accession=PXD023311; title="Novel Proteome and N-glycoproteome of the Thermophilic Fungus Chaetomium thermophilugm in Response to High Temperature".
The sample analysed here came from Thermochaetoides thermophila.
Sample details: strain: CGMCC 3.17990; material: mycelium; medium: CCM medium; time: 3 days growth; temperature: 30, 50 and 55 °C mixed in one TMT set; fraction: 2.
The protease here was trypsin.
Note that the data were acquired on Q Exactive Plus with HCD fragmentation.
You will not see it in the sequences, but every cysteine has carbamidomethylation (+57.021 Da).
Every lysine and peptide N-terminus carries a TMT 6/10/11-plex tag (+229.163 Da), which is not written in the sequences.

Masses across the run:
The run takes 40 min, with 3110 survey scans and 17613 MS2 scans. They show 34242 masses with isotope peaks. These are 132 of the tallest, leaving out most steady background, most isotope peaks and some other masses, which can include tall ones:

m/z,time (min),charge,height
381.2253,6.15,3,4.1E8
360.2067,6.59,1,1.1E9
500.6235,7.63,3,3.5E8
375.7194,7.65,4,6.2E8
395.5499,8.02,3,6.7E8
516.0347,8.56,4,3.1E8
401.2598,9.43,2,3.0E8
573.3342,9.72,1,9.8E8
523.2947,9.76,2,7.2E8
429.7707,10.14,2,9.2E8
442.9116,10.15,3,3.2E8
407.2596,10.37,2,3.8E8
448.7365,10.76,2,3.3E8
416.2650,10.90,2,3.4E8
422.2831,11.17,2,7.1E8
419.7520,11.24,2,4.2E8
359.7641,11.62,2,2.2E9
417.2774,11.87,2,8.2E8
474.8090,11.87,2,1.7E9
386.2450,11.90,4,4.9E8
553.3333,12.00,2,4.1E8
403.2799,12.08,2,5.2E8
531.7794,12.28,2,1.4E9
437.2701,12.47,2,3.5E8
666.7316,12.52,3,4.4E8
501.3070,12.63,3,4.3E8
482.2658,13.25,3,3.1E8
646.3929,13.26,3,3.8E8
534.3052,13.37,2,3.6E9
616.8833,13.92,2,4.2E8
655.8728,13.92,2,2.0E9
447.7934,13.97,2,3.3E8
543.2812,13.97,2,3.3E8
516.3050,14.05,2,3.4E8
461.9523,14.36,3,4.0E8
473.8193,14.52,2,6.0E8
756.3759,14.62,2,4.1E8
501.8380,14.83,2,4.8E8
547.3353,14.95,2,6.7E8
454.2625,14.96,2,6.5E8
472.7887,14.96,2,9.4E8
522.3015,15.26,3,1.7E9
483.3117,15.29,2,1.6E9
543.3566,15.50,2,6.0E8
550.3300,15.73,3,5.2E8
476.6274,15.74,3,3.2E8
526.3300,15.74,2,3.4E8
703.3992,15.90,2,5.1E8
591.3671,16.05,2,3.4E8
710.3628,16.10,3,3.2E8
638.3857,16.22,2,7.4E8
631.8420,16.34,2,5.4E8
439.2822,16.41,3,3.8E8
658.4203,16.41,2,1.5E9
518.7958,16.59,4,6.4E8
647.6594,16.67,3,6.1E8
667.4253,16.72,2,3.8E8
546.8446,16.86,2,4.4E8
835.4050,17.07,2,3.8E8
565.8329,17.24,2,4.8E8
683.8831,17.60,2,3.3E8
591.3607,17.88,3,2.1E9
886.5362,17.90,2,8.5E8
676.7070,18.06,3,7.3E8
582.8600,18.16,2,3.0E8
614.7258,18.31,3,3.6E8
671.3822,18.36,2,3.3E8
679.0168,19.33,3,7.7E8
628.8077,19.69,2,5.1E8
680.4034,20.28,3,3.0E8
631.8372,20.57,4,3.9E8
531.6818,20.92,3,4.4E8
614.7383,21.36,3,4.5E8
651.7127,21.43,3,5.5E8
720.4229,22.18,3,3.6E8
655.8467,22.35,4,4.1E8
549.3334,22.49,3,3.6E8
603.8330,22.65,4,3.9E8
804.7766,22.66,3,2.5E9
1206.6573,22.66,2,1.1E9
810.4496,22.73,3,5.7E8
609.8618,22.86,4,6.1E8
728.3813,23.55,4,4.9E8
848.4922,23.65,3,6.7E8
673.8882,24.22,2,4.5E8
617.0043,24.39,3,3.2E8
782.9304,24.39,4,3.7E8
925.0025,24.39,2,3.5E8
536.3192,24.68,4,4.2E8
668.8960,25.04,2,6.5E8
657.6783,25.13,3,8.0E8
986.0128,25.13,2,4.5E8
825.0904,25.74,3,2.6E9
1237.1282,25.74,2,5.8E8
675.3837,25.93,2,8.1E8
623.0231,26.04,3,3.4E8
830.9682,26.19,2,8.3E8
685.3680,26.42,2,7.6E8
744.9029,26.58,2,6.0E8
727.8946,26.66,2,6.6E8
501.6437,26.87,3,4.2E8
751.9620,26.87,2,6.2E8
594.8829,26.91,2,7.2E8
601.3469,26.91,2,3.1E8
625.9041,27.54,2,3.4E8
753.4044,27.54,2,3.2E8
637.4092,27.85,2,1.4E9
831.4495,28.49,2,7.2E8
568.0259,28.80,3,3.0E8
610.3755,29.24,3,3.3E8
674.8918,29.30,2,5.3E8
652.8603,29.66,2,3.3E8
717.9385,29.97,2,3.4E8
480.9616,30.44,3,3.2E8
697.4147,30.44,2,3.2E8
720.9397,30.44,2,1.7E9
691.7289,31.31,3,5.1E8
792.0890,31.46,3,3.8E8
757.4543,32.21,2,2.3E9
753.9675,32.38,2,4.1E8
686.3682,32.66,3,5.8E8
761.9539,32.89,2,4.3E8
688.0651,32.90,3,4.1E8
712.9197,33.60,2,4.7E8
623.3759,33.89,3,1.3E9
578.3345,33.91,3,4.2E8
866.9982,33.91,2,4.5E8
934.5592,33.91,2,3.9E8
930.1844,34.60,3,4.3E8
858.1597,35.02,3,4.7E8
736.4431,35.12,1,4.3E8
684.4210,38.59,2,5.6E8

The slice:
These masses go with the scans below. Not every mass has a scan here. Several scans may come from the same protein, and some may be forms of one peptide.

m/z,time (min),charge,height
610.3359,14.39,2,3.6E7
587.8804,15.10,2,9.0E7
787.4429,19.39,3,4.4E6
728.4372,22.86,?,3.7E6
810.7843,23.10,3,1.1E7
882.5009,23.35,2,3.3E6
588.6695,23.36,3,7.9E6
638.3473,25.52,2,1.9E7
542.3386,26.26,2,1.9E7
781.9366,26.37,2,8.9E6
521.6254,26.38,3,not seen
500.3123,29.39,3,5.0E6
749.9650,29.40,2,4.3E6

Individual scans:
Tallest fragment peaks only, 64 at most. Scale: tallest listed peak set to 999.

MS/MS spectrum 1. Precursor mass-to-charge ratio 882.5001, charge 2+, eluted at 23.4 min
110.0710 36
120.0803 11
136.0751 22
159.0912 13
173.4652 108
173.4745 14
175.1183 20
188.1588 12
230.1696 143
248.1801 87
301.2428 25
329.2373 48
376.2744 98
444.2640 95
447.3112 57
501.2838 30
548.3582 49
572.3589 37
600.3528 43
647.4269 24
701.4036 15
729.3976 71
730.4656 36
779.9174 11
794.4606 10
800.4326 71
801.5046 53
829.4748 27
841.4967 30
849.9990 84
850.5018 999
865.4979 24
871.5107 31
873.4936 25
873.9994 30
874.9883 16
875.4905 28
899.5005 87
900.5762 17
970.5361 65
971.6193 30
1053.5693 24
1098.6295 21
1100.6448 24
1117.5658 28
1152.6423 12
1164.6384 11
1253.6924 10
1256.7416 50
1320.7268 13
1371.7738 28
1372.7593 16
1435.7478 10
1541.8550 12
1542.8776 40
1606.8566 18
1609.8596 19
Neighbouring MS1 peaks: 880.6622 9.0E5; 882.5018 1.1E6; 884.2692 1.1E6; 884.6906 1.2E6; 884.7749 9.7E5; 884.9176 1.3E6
Proposed peptides: {"VDGVEAVAM[Oxidation]VTAK": "99%"}
From: Serine-type endopeptidase-like protein (CTHT_0039850, G0S8P3, Chaetomium thermophilum)
Assigned peaks: {"precursor-64^2+": 850.5018, "whole tag": 230.1696, "y1": 376.2744, "b2": 444.2640, "b7": 899.5005, "b6": 800.4326, "b5": 729.3976, "b8": 970.5361, "y2": 447.3112, "y6-64": 801.5046, "y11-64": 1256.7416, "y3": 548.3582, "b1": 329.2373, "b4": 600.3528, "a4": 572.3589, "y5-64": 730.4656, "a7": 871.5107, "precursor-18^2+ 13C": 873.9994, "b3": 501.2838, "b9": 1117.5658, "precursor-18^2+": 873.4936, "a1": 301.2428, "y9-64": 1100.6448, "y6": 865.4979, "b9-64": 1053.5693, "y4": 647.4269, "a5": 701.4036, "y11": 1320.7268, "b10-64": 1152.6423, "y9": 1164.6384, "b11-64": 1253.6924, "y5": 794.4606, "y12": 1435.7478}

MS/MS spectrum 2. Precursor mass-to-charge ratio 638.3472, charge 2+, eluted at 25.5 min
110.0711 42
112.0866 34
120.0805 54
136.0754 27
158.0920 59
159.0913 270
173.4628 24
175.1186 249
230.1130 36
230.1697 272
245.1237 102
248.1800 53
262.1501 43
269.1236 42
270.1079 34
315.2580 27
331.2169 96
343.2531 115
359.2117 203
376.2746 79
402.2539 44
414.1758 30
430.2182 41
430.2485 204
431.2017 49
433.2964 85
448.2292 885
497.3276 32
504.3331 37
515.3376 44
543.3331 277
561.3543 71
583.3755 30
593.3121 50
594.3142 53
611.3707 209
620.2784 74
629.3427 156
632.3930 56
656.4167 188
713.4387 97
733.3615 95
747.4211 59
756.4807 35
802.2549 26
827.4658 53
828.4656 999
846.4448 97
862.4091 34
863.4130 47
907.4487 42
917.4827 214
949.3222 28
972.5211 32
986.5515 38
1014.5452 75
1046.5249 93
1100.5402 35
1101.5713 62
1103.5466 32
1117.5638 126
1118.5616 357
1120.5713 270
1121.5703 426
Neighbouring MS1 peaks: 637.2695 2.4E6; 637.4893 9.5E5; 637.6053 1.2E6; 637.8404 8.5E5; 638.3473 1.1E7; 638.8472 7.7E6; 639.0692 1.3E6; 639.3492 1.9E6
Proposed peptides: {"EALLGDWSR": "99%"}
From: Uncharacterized protein (CTHT_0063730, G0SEH1, Chaetomium thermophilum)
Assigned peaks: {"b6": 828.4656, "y3": 448.2292, "b3": 543.3331, "whole tag": 230.1697, "imm W": 159.0913, "y1": 175.1186, "y8": 917.4827, "b2": 430.2485, "b1": 359.2117, "b4": 656.4167, "precursor-18^2+": 629.3427, "y2-17": 245.1237, "y7": 846.4448, "b5": 713.4387, "a1": 331.2169, "y6": 733.3615, "b7": 1014.5452, "y5": 620.2784, "b8": 1101.5713, "y1-17": 158.0920, "y3-17": 431.2017, "a2": 402.2539, "a3": 515.3376, "y2": 262.1501, "y3-18": 430.2182, "a7": 986.5515, "imm R-17": 112.0866}

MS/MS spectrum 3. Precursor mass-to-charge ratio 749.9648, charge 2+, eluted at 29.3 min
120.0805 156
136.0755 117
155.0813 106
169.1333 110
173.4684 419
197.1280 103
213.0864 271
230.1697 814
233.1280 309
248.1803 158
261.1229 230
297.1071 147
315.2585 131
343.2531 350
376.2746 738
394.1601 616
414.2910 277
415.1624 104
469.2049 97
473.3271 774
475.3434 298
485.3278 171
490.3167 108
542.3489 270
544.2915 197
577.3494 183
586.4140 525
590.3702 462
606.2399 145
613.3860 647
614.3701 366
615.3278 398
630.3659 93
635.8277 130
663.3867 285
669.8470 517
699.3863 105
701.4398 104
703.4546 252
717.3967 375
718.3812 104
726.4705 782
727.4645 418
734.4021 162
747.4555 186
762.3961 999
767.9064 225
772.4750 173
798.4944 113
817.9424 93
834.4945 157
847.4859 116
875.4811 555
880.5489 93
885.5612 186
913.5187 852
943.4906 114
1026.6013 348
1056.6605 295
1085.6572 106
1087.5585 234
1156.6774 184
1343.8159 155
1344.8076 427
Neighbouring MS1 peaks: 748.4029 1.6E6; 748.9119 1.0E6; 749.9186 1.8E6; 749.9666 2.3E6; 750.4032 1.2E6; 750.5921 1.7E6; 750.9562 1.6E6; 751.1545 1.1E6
Proposed peptides: {"LAAELADLPK": "99%"}
From: Serine-type endopeptidase-like protein (CTHT_0039850, G0S8P3, Chaetomium thermophilum)
Assigned peaks: {"b7": 913.5187, "whole tag": 230.1697, "y2": 473.3271, "y1": 376.2746, "y3": 586.4140, "b4": 614.3701, "b1": 343.2531, "b8": 1026.6013, "b2": 414.2910, "y6": 885.5612, "y9": 1156.6774, "y5": 772.4750, "b3": 485.3278, "a1": 315.2585, "b6": 798.4944, "y4": 701.4398}

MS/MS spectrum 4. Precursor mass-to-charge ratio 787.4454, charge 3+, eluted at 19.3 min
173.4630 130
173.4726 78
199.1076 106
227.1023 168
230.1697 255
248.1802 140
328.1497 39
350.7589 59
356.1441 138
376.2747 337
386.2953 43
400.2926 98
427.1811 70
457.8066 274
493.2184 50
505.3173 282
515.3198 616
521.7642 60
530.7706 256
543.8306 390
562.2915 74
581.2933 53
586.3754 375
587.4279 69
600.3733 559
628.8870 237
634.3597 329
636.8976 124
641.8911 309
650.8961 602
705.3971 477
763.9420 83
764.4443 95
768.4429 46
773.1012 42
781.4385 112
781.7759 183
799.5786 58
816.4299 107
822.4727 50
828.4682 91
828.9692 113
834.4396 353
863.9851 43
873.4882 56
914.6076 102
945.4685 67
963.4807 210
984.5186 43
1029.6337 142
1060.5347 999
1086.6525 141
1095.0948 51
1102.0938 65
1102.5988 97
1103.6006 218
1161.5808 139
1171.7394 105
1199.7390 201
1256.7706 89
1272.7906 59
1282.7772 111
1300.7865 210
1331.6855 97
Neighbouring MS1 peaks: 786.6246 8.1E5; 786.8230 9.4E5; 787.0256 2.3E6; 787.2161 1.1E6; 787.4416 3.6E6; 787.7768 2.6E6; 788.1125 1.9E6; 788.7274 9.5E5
Proposed peptides: {"KLVDDGLTPEEAQ[Deamidated]EK": "99%"}
From: Putative fatty acid binding protein (CTHT_0038410, G0S8K5, Chaetomium thermophilum)
Assigned peaks: {"y7": 1060.5347, "b5^2+": 515.3198, "b8^2+": 650.8961, "b7^2+": 600.3733, "y4": 705.3971, "b6^2+": 543.8306, "y5": 834.4396, "y1": 376.2747, "y3": 634.3597, "b8-18^2+": 641.8911, "y2": 505.3173, "b4^2+": 457.8066, "y7^2+": 530.7706, "whole tag": 230.1697, "b8": 1300.7865, "y6": 963.4807, "b7": 1199.7390, "precursor-18^3+ 13C": 781.7759, "internal-PE": 227.1023, "b5": 1029.6337, "b6": 1086.6525, "y8": 1161.5808, "internal-PEE": 356.1441, "b11^2+ 13C": 828.9692, "precursor-18^3+": 781.4385, "b8-18": 1282.7772, "y5-18": 816.4299, "internal-TP": 199.1076, "a7": 1171.7394, "b4": 914.6076, "b3^2+": 400.2926, "y10": 1331.6855, "b10^2+ 13C": 764.4443, "b11^2+": 828.4682, "b10^2+": 763.9420, "internal-PEEA": 427.1811, "b1": 587.4279, "y6-18": 945.4685, "y7-18^2+": 521.7642, "b2^2+": 350.7589, "a8": 1272.7906, "b3": 799.5786, "y8^2+": 581.2933, "b12^2+": 863.9851, "b14-17^2+": 984.5186, "internal-TPE": 328.1497}

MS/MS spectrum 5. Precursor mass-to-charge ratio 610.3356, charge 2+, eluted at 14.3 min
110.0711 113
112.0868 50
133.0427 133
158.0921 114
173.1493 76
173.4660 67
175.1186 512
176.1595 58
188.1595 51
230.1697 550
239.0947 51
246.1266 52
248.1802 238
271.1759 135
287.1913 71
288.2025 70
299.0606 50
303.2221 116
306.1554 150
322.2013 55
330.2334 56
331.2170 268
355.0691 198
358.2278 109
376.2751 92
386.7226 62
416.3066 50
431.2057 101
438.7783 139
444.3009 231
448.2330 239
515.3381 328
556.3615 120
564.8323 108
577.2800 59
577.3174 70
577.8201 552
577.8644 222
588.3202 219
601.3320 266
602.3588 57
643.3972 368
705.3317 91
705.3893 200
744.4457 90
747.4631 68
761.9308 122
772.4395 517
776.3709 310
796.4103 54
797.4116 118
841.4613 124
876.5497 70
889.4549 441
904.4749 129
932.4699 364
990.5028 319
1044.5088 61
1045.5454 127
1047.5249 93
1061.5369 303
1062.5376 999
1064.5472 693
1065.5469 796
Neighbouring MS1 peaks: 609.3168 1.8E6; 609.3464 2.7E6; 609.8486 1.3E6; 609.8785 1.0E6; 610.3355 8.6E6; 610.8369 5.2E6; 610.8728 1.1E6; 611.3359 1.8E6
Proposed peptides: {"TLAQECLR": "99%"}
From: Putative ubiquitin binding protein (CTHT_0004050, G0RZS8, Chaetomium thermophilum)
Assigned peaks: {"whole tag": 230.1697, "b5": 772.4395, "y1": 175.1186, "y7": 889.4549, "b4": 643.3972, "b6": 932.4699, "b3": 515.3381, "y6": 776.3709, "b1": 331.2170, "precursor-18^2+": 601.3320, "y3": 448.2330, "b2": 444.3009, "y2-17": 271.1759, "imm C(cam)": 133.0427, "a6": 904.4749, "b7": 1045.5454, "a1": 303.2221, "y1-17": 158.0921, "y3-17": 431.2057, "y5": 705.3317, "a5": 744.4457, "y2": 288.2025, "y4": 577.2800, "imm R-17": 112.0868, "a2": 416.3066}

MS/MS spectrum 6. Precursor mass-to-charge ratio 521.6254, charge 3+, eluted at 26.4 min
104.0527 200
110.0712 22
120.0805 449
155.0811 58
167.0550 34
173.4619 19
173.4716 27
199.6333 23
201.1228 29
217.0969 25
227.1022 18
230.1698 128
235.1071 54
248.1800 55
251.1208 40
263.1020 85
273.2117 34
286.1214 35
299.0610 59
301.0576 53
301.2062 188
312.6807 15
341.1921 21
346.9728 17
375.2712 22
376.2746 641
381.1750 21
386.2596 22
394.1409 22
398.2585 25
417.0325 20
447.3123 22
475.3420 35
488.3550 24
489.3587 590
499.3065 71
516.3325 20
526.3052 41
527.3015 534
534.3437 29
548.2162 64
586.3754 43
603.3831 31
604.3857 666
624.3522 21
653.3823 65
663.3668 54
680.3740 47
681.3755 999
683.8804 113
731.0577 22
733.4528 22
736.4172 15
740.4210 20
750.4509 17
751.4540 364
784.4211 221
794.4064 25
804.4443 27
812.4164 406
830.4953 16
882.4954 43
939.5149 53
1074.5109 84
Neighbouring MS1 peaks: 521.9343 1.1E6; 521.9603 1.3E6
Proposed peptides: {"APQ[Deamidated]PGMFDLK": "99%"}
From: Putative fatty acid binding protein (CTHT_0038410, G0S8K5, Chaetomium thermophilum)
Assigned peaks: {"b5": 681.3755, "y3": 604.3857, "y1": 376.2746, "y2": 489.3587, "b3": 527.3015, "imm F": 120.0805, "b6": 812.4164, "y4": 751.4540, "a6": 784.4211, "imm M": 104.0527, "b1": 301.2062, "whole tag": 230.1698, "internal-FD": 263.1020, "b8": 1074.5109, "a3": 499.3065, "a5": 653.3823, "internal-PGMFD": 548.2162, "internal-PG": 155.0811, "b5-18": 663.3668, "internal-FD-28": 235.1071, "y6": 939.5149, "y5": 882.4954, "y3-18": 586.3754, "internal-PGM": 286.1214, "a1": 273.2117, "b2": 398.2585, "b6-18": 794.4064, "internal-MFD": 394.1409, "b4": 624.3522, "internal-PQ[Deamidated]PG": 381.1750, "internal-PQ[Deamidated]": 227.1022}

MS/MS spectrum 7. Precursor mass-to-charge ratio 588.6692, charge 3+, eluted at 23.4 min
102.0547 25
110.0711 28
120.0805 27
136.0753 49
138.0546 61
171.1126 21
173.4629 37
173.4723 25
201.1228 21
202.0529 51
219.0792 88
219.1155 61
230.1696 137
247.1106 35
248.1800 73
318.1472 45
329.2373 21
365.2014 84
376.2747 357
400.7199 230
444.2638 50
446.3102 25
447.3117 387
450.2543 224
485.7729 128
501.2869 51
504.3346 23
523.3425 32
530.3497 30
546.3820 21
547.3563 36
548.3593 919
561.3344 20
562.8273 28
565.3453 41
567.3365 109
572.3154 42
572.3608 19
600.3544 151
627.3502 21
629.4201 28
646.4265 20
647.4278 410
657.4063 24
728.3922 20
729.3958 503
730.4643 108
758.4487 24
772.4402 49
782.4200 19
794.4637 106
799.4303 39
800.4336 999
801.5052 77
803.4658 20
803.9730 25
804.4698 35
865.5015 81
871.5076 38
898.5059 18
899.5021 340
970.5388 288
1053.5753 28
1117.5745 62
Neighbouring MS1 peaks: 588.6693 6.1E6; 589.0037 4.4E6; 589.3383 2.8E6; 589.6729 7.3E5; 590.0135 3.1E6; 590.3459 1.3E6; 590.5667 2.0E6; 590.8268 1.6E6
The same neutral mass as scan 1, at another charge and at about the same time. Shared peaks include scan 1's b8, b9, y1, y2, y3, y4, y5 and y6.
Proposed peptides: {"VDGVEAVAM[Oxidation]VTAK": "99%"}
From: Serine-type endopeptidase-like protein (CTHT_0039850, G0S8P3, Chaetomium thermophilum)
Assigned peaks: {"b6": 800.4336, "y3": 548.3593, "b5": 729.3958, "y4": 647.4278, "y2": 447.3117, "y1": 376.2747, "b7": 899.5021, "b8": 970.5388, "b4": 600.3544, "whole tag": 230.1696, "precursor-64^3+": 567.3365, "y5-64": 730.4643, "y5": 794.4637, "internal-AM[Oxidation]": 219.0792, "y6": 865.5015, "y6-64": 801.5052, "b9": 1117.5745, "internal-M[Oxidation]V-28": 219.1155, "b3": 501.2869, "b2": 444.2638, "a6": 772.4402, "internal-VAM[Oxidation]": 318.1472, "a7": 871.5076, "internal-M[Oxidation]V": 247.1106, "y3-18": 530.3497, "b9-64": 1053.5753, "y4-18": 629.4201, "imm E": 102.0547, "internal-VT": 201.1228, "internal-AV": 171.1126, "b1": 329.2373, "b6-18": 782.4200, "a4": 572.3608}

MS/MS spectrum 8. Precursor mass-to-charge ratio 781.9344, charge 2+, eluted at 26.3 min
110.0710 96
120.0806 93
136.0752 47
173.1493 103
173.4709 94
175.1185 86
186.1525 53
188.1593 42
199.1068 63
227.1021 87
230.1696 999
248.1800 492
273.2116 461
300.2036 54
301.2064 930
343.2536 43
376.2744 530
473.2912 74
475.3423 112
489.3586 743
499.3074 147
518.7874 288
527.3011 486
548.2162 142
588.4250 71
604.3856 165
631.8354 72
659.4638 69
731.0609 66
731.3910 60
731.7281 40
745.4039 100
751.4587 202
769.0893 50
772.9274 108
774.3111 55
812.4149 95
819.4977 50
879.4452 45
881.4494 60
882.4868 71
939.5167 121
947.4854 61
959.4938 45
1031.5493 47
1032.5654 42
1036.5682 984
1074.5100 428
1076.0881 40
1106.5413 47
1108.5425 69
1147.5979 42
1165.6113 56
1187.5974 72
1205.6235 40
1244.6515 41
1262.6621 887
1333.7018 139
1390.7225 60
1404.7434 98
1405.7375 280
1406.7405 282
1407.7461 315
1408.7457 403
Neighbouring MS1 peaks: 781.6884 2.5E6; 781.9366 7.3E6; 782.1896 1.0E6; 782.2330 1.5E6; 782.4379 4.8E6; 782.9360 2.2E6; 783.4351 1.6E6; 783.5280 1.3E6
The same neutral mass as scan 6, in a different charge state and at about the same time. Shared peaks include that scan's b6, b8, y1, y2, y3, y4, y5 and y6.
Proposed peptides: {"APQ[Deamidated]PGMFDLK": "99%"}
From: Putative fatty acid binding protein (CTHT_0038410, G0S8K5, Chaetomium thermophilum)
Assigned peaks: {"whole tag": 230.1696, "y7": 1036.5682, "b1": 301.2064, "y9": 1262.6621, "y2": 489.3586, "y1": 376.2744, "b3": 527.3011, "a1": 273.2116, "b8": 1074.5100, "y7^2+": 518.7874, "y4": 751.4587, "y3": 604.3856, "a3": 499.3074, "internal-PGMFD": 548.2162, "y6": 939.5167, "precursor-18^2+": 772.9274, "b6": 812.4149, "imm F": 120.0806, "internal-PQ[Deamidated]": 227.1021, "y9^2+": 631.8354, "b9": 1187.5974, "y5": 882.4868, "internal-PQ[Deamidated]-28": 199.1068, "y8": 1165.6113, "y8-18": 1147.5979, "y9-18": 1244.6515}

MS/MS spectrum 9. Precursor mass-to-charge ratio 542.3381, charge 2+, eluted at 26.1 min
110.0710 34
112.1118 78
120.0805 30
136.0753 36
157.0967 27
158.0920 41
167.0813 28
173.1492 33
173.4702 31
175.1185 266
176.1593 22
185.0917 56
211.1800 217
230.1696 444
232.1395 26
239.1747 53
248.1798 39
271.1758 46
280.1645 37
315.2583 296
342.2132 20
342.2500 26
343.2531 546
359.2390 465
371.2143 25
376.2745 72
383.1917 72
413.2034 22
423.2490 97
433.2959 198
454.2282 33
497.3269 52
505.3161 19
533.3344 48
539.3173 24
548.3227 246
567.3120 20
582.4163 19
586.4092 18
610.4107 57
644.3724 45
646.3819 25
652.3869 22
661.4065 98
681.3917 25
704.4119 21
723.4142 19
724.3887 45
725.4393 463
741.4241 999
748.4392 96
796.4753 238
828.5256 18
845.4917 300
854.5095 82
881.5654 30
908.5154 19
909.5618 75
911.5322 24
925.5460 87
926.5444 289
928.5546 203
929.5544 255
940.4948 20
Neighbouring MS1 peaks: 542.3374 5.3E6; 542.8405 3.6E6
Proposed peptides: {"LPGLDALR": "99%"}
From: Putative ubiquitin binding protein (CTHT_0004050, G0RZS8, Chaetomium thermophilum)
Assigned peaks: {"y7": 741.4241, "b1": 343.2531, "y3": 359.2390, "b5": 725.4393, "whole tag": 230.1696, "a1": 315.2583, "y1": 175.1185, "b6": 796.4753, "b7": 909.5618, "internal-PGLD": 383.1917, "b4": 610.4107, "b3": 497.3269, "precursor-18^2+": 533.3344, "y2-17": 271.1758, "y6": 644.3724, "y1-17": 158.0920, "internal-PGLDA": 454.2282, "a7": 881.5654, "y7^2+": 371.2143, "internal-PGLDAL": 567.3120, "y3-17": 342.2132, "y7-18": 723.4142, "a4": 582.4163}

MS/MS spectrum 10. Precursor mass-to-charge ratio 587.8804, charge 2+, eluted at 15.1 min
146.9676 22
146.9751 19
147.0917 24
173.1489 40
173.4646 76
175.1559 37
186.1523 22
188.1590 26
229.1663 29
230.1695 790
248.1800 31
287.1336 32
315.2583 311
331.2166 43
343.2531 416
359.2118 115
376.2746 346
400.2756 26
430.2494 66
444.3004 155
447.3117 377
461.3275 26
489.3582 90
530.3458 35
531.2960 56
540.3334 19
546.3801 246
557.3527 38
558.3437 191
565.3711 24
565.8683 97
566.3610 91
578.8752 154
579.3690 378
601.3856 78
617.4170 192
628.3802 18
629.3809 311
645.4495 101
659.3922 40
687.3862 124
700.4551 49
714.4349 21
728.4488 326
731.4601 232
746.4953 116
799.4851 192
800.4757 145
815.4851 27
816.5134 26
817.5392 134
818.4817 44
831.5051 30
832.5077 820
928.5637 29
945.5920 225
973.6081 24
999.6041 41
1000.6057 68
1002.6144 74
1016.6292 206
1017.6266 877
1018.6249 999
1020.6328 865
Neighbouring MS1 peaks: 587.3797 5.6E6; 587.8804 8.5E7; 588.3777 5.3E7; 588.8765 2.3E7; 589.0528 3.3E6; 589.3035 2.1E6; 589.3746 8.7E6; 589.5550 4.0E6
Proposed peptides: {"ITNAVAK": "99%"}
From: Serine-type endopeptidase-like protein (CTHT_0039850, G0S8P3, Chaetomium thermophilum)
Assigned peaks: {"y6": 832.5077, "whole tag": 230.1695, "b1": 343.2531, "precursor-17^2+": 579.3690, "y2": 447.3117, "y1": 376.2746, "b5": 728.4488, "a1": 315.2583, "b4": 629.3809, "y3": 546.3801, "y5": 731.4601, "y4": 617.4170, "b6": 799.4851, "b3": 558.3437, "b2": 444.3004, "precursor-18^2+": 578.8752, "a4": 601.3856, "a5": 700.4551, "a3": 530.3458, "internal-TNA": 287.1336, "y6-17": 815.4851, "y5-17": 714.4349, "b3-18": 540.3334}

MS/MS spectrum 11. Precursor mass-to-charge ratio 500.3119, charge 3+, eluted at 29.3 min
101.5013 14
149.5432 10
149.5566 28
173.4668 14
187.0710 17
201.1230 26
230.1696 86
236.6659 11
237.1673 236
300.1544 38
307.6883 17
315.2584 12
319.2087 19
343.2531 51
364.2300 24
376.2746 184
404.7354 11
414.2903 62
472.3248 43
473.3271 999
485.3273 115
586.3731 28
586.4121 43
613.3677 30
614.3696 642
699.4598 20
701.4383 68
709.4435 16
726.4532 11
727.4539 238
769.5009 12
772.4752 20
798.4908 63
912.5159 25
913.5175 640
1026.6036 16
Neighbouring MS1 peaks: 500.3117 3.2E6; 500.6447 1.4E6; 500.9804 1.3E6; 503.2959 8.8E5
Same neutral mass as scan 3, at another charge and at about the same time. The peaks in common include scan 3's b6, b7, b8, y1, y2, y3, y4 and y5.
Proposed peptides: {"LAAELADLPK": "99%"}
From: Serine-type endopeptidase-like protein (CTHT_0039850, G0S8P3, Chaetomium thermophilum)
Assigned peaks: {"y2": 473.3271, "b4": 614.3696, "b7": 913.5175, "b5": 727.4539, "y2^2+": 237.1673, "y1": 376.2746, "b3": 485.3273, "whole tag": 230.1696, "y4": 701.4383, "b6": 798.4908, "b2": 414.2903, "b1": 343.2531, "y3": 586.4121, "internal-LAD": 300.1544, "a4": 586.3731, "y5": 772.4752, "a5": 699.4598, "internal-AD": 187.0710, "b5-18": 709.4435, "b8": 1026.6036, "a1": 315.2584}

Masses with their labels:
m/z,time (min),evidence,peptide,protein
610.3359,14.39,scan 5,TLAQECLR,Putative ubiquitin binding protein (G0RZS8)
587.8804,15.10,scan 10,ITNAVAK,Serine-type endopeptidase-like protein (G0S8P3)
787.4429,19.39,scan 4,KLVDDGLTPEEAQ[Deamidated]EK,Putative fatty acid binding protein (G0S8K5)
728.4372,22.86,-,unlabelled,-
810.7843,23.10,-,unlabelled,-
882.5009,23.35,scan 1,VDGVEAVAM[Oxidation]VTAK,Serine-type endopeptidase-like protein (G0S8P3)
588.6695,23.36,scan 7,VDGVEAVAM[Oxidation]VTAK,Serine-type endopeptidase-like protein (G0S8P3)
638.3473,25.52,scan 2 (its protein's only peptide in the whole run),EALLGDWSR,Uncharacterized protein (G0SEH1) (rests on one peptide)
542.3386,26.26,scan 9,LPGLDALR,Putative ubiquitin binding protein (G0RZS8)
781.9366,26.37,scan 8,APQ[Deamidated]PGMFDLK,Putative fatty acid binding protein (G0S8K5)
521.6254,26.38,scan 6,APQ[Deamidated]PGMFDLK,Putative fatty acid binding protein (G0S8K5)
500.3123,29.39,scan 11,LAAELADLPK,Serine-type endopeptidase-like protein (G0S8P3)
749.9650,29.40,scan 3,LAAELADLPK,Serine-type endopeptidase-like protein (G0S8P3)

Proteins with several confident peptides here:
- Scans 1, 3, 7, 10 and 11: 3 peptides of Serine-type endopeptidase-like protein (CTHT_0039850, G0S8P3, Chaetomium thermophilum). These scans cover residues 84-93, 412-418 and 439-451 of its 919 residues.
- Scans 4, 6 and 8: 2 peptides of Putative fatty acid binding protein (CTHT_0038410, G0S8K5, Chaetomium thermophilum). These scans cover residues 45-54 and 64-78 of its 104 residues.
- Scans 5 and 9: 2 peptides of Putative ubiquitin binding protein (CTHT_0004050, G0RZS8, Chaetomium thermophilum). These scans cover residues 585-592 and 792-799 of its 803 residues.